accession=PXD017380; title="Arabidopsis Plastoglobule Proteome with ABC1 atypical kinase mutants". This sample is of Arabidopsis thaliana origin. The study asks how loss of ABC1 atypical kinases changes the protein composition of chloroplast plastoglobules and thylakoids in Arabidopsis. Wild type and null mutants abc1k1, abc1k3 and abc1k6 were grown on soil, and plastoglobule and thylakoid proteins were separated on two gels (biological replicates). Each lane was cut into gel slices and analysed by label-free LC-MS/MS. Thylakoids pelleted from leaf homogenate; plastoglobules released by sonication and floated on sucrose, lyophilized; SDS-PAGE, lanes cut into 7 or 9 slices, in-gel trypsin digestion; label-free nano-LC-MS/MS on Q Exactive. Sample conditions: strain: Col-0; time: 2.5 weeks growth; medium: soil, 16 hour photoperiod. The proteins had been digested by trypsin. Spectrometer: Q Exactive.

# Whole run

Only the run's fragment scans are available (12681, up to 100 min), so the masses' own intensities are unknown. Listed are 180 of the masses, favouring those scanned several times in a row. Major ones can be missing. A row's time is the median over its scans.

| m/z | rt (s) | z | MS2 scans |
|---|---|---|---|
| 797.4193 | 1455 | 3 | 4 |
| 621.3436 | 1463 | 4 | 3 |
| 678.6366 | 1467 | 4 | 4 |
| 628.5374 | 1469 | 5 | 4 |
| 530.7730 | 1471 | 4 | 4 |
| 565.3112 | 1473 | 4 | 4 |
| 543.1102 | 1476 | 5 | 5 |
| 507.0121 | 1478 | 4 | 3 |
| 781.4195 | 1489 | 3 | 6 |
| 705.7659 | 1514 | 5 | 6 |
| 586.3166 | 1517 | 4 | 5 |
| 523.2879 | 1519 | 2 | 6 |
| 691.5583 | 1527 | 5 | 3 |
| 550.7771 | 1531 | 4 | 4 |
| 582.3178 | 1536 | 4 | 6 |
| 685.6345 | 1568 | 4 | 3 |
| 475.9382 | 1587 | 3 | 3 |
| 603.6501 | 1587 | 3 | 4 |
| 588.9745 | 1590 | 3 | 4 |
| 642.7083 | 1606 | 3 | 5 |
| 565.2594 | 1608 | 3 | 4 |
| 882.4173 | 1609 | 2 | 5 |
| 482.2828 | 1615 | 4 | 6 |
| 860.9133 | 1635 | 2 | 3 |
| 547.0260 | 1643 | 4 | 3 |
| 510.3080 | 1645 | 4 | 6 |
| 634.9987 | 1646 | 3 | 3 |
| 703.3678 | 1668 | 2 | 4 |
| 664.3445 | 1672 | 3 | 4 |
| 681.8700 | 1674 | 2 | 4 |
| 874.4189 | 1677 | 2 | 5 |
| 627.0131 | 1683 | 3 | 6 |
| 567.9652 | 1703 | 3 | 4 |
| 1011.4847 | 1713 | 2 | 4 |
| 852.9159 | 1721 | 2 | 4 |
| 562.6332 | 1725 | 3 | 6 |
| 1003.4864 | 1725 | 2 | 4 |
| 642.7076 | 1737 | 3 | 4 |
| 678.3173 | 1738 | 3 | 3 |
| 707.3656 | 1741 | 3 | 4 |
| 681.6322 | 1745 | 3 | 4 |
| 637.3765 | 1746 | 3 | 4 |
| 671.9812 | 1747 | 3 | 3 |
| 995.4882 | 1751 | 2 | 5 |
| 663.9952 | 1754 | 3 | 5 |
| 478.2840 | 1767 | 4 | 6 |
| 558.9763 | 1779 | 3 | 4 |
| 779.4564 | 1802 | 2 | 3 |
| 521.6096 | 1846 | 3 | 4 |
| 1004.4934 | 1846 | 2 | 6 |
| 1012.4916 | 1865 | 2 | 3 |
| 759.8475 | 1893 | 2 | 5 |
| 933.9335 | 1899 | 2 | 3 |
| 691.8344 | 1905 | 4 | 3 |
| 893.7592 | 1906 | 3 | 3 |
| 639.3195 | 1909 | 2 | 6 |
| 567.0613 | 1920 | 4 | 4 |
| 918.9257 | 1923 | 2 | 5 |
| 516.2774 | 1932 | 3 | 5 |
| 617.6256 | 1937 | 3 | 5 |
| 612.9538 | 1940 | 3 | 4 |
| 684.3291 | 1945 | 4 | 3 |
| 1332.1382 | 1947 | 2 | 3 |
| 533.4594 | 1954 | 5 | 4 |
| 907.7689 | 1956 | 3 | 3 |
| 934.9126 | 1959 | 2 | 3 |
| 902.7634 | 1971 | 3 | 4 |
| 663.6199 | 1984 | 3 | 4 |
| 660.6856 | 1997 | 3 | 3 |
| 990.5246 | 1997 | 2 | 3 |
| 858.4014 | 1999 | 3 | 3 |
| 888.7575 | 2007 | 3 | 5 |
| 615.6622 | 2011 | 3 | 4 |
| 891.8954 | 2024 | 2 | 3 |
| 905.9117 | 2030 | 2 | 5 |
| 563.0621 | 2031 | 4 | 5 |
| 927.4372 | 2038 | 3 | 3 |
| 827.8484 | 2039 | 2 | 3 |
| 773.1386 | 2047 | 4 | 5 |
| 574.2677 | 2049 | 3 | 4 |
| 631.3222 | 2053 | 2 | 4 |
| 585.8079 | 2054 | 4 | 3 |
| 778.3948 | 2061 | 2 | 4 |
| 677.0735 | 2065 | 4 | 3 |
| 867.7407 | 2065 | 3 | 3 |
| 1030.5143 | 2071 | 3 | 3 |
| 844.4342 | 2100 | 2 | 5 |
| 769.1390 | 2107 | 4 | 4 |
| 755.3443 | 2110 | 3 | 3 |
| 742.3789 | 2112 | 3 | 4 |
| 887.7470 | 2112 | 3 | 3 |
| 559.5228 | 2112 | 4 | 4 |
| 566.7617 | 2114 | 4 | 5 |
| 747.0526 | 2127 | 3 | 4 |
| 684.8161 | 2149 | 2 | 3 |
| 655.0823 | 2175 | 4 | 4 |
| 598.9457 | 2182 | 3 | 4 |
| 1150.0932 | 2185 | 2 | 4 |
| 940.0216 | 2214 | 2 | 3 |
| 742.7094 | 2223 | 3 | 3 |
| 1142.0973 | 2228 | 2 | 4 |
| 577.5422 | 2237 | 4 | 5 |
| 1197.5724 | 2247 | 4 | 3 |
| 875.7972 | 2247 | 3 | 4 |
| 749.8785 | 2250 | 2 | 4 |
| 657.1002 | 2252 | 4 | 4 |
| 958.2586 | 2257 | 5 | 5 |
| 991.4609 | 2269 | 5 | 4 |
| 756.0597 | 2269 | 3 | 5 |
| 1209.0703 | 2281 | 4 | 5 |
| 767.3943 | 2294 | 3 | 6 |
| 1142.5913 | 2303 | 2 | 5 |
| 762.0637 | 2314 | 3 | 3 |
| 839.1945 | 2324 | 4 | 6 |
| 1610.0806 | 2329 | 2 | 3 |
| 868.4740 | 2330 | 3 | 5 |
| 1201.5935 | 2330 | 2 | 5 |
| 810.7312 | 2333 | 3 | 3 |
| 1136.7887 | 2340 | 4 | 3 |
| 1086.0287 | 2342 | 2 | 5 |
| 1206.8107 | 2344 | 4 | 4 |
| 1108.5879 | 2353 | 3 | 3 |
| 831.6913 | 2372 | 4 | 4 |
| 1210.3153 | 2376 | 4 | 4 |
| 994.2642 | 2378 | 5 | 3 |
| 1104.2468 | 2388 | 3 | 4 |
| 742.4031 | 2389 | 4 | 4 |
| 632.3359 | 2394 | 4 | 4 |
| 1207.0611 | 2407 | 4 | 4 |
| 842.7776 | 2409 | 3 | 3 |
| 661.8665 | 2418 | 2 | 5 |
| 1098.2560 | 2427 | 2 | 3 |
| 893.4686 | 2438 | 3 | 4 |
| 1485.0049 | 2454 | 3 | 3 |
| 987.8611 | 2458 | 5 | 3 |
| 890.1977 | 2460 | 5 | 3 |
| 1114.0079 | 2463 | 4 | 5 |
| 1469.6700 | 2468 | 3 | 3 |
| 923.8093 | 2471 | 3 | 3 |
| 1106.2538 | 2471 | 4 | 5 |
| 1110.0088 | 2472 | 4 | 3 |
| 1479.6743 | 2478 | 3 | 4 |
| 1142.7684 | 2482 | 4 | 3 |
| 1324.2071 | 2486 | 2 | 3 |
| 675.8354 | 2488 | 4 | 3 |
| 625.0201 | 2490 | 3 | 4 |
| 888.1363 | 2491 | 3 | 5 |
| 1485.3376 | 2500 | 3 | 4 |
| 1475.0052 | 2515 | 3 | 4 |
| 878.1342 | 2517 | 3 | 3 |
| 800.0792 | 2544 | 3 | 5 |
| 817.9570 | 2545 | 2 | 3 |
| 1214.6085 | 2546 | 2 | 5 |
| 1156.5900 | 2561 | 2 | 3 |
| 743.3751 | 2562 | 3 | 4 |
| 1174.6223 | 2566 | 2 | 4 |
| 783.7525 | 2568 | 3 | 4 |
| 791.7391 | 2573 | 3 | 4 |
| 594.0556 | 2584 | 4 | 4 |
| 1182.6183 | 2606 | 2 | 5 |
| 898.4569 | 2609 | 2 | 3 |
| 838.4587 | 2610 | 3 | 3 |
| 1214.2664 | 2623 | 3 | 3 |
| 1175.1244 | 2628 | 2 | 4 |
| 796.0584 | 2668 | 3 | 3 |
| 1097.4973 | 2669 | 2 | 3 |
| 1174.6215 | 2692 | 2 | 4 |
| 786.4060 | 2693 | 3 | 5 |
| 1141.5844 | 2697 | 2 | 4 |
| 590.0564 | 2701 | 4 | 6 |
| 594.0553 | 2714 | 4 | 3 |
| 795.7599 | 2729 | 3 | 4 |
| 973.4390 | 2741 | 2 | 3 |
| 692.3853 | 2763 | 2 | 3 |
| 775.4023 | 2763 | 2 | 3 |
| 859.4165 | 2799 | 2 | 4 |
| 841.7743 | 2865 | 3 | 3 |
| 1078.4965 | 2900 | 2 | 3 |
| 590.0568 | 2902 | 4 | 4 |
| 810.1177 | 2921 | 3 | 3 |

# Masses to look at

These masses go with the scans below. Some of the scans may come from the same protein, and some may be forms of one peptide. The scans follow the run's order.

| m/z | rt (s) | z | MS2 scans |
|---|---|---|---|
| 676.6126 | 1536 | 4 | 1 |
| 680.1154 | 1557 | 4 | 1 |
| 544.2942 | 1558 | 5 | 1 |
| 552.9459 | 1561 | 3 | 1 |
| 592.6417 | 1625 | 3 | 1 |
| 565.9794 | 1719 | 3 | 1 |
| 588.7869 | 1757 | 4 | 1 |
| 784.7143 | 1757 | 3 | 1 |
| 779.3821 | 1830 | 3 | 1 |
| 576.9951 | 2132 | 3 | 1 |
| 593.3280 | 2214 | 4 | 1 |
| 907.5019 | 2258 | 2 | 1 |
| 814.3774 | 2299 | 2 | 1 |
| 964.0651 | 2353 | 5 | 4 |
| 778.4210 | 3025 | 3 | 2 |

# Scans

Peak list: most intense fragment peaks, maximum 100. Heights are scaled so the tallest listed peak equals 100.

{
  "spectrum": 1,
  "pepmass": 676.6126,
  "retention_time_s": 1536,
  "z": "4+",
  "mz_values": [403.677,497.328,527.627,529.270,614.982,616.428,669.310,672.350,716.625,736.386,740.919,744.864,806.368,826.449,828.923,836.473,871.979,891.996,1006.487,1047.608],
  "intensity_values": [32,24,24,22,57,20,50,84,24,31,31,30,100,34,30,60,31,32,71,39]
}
Proposed sequence: QVIRPGNGPKPAPGQTVTVHC(+57.02)TGFGK 0.60 or something unlisted 0.40
Source protein: Peptidyl-prolyl cis-trans isomerase FKBP12 (FKBP12, Q8LGG0), if the peptide is right
Labelled peaks: y7++ at 403.677; b4 at 497.328; y6 at 669.310; precursor-NH3++++ at 672.350; y22+++ at 736.386; b15-NH3++ at 740.919; y14++ at 744.864; y7 at 806.368; y16++ at 828.923; y9 at 1006.487; b10 at 1047.608

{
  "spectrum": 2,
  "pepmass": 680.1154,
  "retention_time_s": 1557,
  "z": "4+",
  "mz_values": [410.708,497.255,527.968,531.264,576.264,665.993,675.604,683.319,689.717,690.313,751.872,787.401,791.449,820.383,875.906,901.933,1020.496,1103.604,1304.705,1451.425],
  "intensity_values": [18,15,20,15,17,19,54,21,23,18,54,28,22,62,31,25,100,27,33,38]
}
Proposed sequence: QVIRPGNGPKPAPGQTVTVHC(+71.04)TGFGK 0.35 or something unlisted 0.65
Source protein: Peptidyl-prolyl cis-trans isomerase FKBP12 (FKBP12, Q8LGG0), if the peptide is right
Labelled peaks: precursor-H2O++++ at 675.604; y6 at 683.319; y14++ at 751.872; y15++ at 787.401; y7 at 820.383; y9 at 1020.496

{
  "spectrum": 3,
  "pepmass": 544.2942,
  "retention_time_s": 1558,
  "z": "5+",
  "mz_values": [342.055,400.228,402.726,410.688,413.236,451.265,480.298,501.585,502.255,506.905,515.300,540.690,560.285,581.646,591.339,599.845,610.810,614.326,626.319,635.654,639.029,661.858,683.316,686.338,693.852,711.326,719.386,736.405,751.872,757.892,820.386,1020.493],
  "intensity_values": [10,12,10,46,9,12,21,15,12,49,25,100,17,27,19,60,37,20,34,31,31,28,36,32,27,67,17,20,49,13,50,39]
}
Proposed sequence: QVIRPGNGPKPAPGQTVTVHC(+71.04)TGFGK 0.35 or something unlisted 0.65
Source protein: Peptidyl-prolyl cis-trans isomerase FKBP12 (FKBP12, Q8LGG0), if the peptide is right
Labelled peaks: b8-H2O++ at 402.726; y7++ at 410.688; b4-NH3 at 480.298; y14+++ at 501.585; b10-H2O++ at 515.300; precursor-H2O^5 at 540.690; y10++ at 560.285; b12-NH3++ at 599.845; y11++ at 610.810; y6 at 683.316; y14++ at 751.872; y7 at 820.386; y9 at 1020.493

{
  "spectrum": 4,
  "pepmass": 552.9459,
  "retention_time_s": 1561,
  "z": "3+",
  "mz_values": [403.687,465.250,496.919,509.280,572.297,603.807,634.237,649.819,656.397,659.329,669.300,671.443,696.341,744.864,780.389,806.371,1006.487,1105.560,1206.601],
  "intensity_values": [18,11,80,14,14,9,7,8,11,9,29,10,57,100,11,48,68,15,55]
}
Proposed sequence: PAPGQTVTVHC(+57.02)TGFGK 0.99
Source protein: Peptidyl-prolyl cis-trans isomerase FKBP12 (FKBP12, Q8LGG0)
Labelled peaks: y7++ at 403.687; y14+++ at 496.919; y5 at 509.280; y11++ at 603.807; y12-NH3++ at 659.329; y6 at 669.300; y13++ at 696.341; y14++ at 744.864; y15++ at 780.389; y7 at 806.371; y9 at 1006.487; y10 at 1105.560; y11 at 1206.601

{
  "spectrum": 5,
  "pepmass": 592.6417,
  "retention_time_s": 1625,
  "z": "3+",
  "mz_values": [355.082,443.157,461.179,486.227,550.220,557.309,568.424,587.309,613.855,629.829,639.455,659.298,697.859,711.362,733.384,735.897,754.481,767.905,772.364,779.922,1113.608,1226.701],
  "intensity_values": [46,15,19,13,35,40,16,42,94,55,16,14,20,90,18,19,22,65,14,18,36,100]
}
Proposed sequence: KKVVIADC(+71.04)GQLPM(+15.99)SEA 0.35 or something unlisted 0.65
Source protein: Photosynthetic NDH subunit of lumenal location 5, chloroplastic (PNSL5, Q9ASS6), if the peptide is right
Labelled peaks: y5 at 550.220; b10++ at 557.309; b5 at 568.424; b11++ at 613.855; b6 at 639.455; b13++ at 735.897; b7 at 754.481; b10 at 1113.608; b11 at 1226.701

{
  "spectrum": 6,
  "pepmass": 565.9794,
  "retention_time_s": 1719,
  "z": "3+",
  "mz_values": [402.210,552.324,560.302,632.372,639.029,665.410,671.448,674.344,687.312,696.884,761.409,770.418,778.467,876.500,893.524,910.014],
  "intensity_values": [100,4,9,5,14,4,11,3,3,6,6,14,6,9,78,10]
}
Proposed sequence: RPNIAIIDVRDEER 0.99
Source protein: Dual specificity phosphatase Cdc25 (CDC25, Q8GY31)
Labelled peaks: y6++ at 402.210; b5 at 552.324; precursor-NH3+++ at 560.302; b11++ at 632.372; b6 at 665.410; y5-NH3 at 687.312; b12++ at 696.884; b13++ at 761.409; y13++ at 770.418; b8-NH3 at 876.500; b8 at 893.524

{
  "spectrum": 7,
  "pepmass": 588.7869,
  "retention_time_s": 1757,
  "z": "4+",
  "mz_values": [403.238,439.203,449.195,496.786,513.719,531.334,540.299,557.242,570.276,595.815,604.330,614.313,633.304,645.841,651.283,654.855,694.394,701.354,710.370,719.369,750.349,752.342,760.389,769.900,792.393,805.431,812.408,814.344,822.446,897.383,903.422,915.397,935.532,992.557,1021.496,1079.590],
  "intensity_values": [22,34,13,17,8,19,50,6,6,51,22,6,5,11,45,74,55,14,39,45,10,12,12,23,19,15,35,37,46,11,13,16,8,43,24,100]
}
Proposed sequence: M(+15.99)KYPDYTETQSGLQYKDLR 0.99
Source protein: Peptidyl-prolyl cis-trans isomerase FKBP19, chloroplastic (FKBP19, Q9LYR5)
Labelled peaks: y3 at 403.238; b3 at 439.203; b7-H2O++ at 449.195; y8++ at 496.786; b8-H2O++ at 513.719; y4 at 531.334; y9++ at 540.299; y10-NH3++ at 595.815; y10++ at 604.330; y11-H2O++ at 645.841; b5 at 651.283; y11++ at 654.855; y5 at 694.394; y12-H2O++ at 710.370; y12++ at 719.369; b6-CH4SO at 750.349; y13++ at 769.900; y6-NH3 at 805.431; b6 at 814.344; y6 at 822.446; b7-H2O at 897.383; b7 at 915.397; y7 at 935.532; y8 at 992.557; y9 at 1079.590

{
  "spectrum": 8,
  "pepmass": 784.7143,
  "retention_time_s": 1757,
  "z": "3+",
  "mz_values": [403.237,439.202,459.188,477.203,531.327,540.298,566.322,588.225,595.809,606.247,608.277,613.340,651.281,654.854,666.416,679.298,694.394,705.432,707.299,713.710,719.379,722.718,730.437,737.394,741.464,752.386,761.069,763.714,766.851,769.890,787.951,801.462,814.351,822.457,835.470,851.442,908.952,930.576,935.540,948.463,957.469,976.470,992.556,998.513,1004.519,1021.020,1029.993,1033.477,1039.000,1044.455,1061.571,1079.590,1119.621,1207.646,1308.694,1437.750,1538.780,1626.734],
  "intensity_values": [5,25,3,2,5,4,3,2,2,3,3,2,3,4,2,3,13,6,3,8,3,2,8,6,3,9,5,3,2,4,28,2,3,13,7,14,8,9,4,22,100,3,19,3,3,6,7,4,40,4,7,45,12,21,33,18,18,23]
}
Same neutral mass as scan 7, in a different charge state and at about the same time. The peaks in common include scan 7's y6, y7, y8, y9, y9++, y11++, y12++ and y13++.
Proposed sequence: M(+15.99)KYPDYTETQSGLQYKDLR 0.99
Source protein: Peptidyl-prolyl cis-trans isomerase FKBP19, chloroplastic (FKBP19, Q9LYR5)
Labelled peaks: y3 at 403.237; b3 at 439.202; int. PDYT at 477.203; y4 at 531.327; y9++ at 540.298; y10-NH3++ at 595.809; int. PDYTE at 606.247; b5 at 651.281; y11++ at 654.854; y5 at 694.394; y12++ at 719.379; y13++ at 769.890; b6 at 814.351; y6 at 822.457; y14++ at 851.442; y15++ at 908.952; y7 at 935.540; y16-H2O++ at 948.463; y16++ at 957.469; y8 at 992.556; y17-H2O++ at 1029.993; y17++ at 1039.000; y9-H2O at 1061.571; y9 at 1079.590; y10 at 1207.646; y11 at 1308.694; y12 at 1437.750; y13 at 1538.780

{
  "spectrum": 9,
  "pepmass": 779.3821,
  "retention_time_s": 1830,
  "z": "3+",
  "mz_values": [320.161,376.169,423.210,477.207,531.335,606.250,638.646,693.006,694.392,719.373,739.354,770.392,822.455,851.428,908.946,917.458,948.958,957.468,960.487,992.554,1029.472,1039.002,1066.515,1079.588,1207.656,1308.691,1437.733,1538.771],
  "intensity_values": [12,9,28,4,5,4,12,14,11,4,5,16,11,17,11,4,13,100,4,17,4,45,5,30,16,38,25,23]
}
Against scan 7, this peptide measures about 15.99 Da lighter. The peaks in common include scan 7's y4, y5, y6, y8, y9 and y12++. Shifted by that mass: that scan's b3 to 423.210.
Proposed sequence: MKYPDYTETQSGLQYKDLR 0.99
Source protein: Peptidyl-prolyl cis-trans isomerase FKBP19, chloroplastic (FKBP19, Q9LYR5)
Labelled peaks: b3 at 423.210; y4 at 531.335; y16+++ at 638.646; y17+++ at 693.006; y5 at 694.392; y12++ at 719.373; y6 at 822.455; y14++ at 851.428; y15++ at 908.946; y16-NH3++ at 948.958; y16++ at 957.468; y8 at 992.554; y17++ at 1039.002; y9 at 1079.588; y10 at 1207.656; y11 at 1308.691; y12 at 1437.733; y13 at 1538.771

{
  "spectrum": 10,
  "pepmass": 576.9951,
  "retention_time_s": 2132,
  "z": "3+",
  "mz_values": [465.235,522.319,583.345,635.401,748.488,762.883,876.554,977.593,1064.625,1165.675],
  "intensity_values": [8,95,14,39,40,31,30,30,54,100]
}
Proposed sequence: SISYITSTQLLPLHR 0.99
Source protein: Dual specificity phosphatase Cdc25 (CDC25, Q8GY31)
Labelled peaks: int. SYIT at 465.235; y4 at 522.319; y10++ at 583.345; y5 at 635.401; y6 at 748.488; y7 at 876.554; y8 at 977.593; y9 at 1064.625; y10 at 1165.675

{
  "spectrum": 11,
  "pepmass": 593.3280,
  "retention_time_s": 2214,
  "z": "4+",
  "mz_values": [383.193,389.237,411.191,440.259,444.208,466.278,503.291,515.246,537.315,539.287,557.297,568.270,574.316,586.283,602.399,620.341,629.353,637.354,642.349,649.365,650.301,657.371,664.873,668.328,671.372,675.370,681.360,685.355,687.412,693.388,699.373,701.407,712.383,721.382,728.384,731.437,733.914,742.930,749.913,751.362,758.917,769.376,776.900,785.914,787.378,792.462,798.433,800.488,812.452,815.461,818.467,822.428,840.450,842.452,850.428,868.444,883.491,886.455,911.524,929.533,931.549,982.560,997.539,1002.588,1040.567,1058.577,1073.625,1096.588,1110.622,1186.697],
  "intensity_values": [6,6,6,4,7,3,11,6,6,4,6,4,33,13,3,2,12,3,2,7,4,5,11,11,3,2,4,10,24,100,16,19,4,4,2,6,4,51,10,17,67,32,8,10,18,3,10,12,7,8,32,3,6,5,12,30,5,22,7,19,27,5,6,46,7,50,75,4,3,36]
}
Proposed sequence: EGEIKETVVGAAKEEIIANLEK 0.99
Source protein: Thioredoxin H3 (TRX3, Q42403)
Labelled peaks: y3 at 389.237; b4-H2O at 411.191; y4 at 503.291; b5-H2O at 539.287; b5 at 557.297; y5 at 574.316; y11-H2O++ at 620.341; y11++ at 629.353; y12++ at 664.873; b6-H2O at 668.328; y6 at 687.412; y13++ at 693.388; b14-H2O++ at 712.383; b14++ at 721.382; y14-H2O++ at 733.914; y14++ at 742.930; b7-H2O at 769.376; b15-H2O++ at 776.900; b15++ at 785.914; b7 at 787.378; y15++ at 792.462; y7 at 800.488; b16++ at 842.452; b8-H2O at 868.444; b8 at 886.455; y8-H2O at 911.524; y8 at 929.533; y9-H2O at 1040.567; y9 at 1058.577

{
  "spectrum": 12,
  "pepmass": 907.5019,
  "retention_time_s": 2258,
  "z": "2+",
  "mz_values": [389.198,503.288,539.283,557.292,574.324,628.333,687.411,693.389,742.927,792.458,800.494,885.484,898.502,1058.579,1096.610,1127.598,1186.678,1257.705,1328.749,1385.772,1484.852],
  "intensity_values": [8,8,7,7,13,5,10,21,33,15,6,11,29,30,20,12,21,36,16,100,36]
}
Relative to scan 11, the neutral mass is about 556.29 Da lighter. Recurring here: scan 11's y4, y5, y6, y7, y9, y13++, y14++ and y15++.
Proposed sequence: ETVVGAAKEEIIANLEK 0.99
Source protein: Thioredoxin H3 (TRX3, Q42403)
Labelled peaks: y4 at 503.288; b6-H2O at 539.283; b6 at 557.292; y5 at 574.324; b7 at 628.333; y6 at 687.411; y13++ at 693.389; y14++ at 742.927; y15++ at 792.458; y7 at 800.494; b9 at 885.484; precursor-H2O++ at 898.502; y9 at 1058.579; b11 at 1127.598; y10 at 1186.678; y11 at 1257.705; y12 at 1328.749; y13 at 1385.772; y14 at 1484.852

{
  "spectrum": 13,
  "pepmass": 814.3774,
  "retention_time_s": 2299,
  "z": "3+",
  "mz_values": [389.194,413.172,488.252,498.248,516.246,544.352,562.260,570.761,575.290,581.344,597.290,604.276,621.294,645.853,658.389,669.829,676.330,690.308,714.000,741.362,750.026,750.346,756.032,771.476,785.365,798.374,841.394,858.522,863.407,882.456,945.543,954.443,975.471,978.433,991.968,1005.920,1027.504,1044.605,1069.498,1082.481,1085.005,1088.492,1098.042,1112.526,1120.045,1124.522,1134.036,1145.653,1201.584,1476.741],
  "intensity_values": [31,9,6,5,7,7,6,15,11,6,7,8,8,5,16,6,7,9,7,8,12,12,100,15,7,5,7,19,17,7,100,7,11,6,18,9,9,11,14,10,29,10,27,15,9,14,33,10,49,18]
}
Proposed sequence: unidentified

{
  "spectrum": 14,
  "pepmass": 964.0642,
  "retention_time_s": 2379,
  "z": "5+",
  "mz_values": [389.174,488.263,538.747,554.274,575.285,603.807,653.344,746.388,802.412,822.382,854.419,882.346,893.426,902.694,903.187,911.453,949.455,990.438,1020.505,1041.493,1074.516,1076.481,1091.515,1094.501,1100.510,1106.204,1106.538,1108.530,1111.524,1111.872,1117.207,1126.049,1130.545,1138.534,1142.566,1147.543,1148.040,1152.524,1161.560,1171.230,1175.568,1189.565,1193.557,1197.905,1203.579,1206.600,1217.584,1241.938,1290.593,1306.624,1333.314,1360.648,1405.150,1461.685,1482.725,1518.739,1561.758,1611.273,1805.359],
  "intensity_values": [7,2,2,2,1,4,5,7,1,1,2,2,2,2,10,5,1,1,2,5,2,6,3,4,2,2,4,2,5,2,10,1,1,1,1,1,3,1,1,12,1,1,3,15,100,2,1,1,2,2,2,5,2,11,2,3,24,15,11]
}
Proposed sequence: no confident match

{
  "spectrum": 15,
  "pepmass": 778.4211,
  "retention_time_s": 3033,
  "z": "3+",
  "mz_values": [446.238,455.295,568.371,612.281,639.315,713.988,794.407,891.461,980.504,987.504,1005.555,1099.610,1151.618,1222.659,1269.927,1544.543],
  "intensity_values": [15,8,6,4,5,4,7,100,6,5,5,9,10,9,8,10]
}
Proposed sequence: unassigned

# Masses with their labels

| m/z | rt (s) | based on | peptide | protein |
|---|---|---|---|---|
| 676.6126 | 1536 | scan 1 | QVIRPGNGPKPAPGQTVTVHC(+57.02)TGFGK (uncertain) | FKBP12, if the peptide is right |
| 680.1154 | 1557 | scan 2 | QVIRPGNGPKPAPGQTVTVHC(+71.04)TGFGK (only a guess) | FKBP12, if the peptide is right |
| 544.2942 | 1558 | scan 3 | QVIRPGNGPKPAPGQTVTVHC(+71.04)TGFGK (only a guess) | FKBP12, if the peptide is right |
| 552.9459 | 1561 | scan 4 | PAPGQTVTVHC(+57.02)TGFGK | FKBP12 |
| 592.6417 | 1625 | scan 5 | KKVVIADC(+71.04)GQLPM(+15.99)SEA (only a guess) | PNSL5, if the peptide is right |
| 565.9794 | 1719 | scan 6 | RPNIAIIDVRDEER | CDC25 |
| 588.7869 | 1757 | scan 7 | M(+15.99)KYPDYTETQSGLQYKDLR | FKBP19 |
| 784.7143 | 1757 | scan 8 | M(+15.99)KYPDYTETQSGLQYKDLR | FKBP19 |
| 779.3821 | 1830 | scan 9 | MKYPDYTETQSGLQYKDLR | FKBP19 |
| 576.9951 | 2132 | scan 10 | SISYITSTQLLPLHR | CDC25 |
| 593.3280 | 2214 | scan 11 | EGEIKETVVGAAKEEIIANLEK | TRX3 |
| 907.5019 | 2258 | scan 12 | ETVVGAAKEEIIANLEK | TRX3 |
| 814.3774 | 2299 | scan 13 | no label | - |
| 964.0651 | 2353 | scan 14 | no label | - |
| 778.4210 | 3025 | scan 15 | no label | - |

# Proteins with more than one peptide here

- Scans 6 and 10: 2 peptides of Dual specificity phosphatase Cdc25 (CDC25, Q8GY31). These scans cover residues 20-48 of its 146 residues.
- Scans 11 and 12: 2 peptides of Thioredoxin H3 (TRX3, Q42403). These scans cover residues 89-110 of its 118 residues.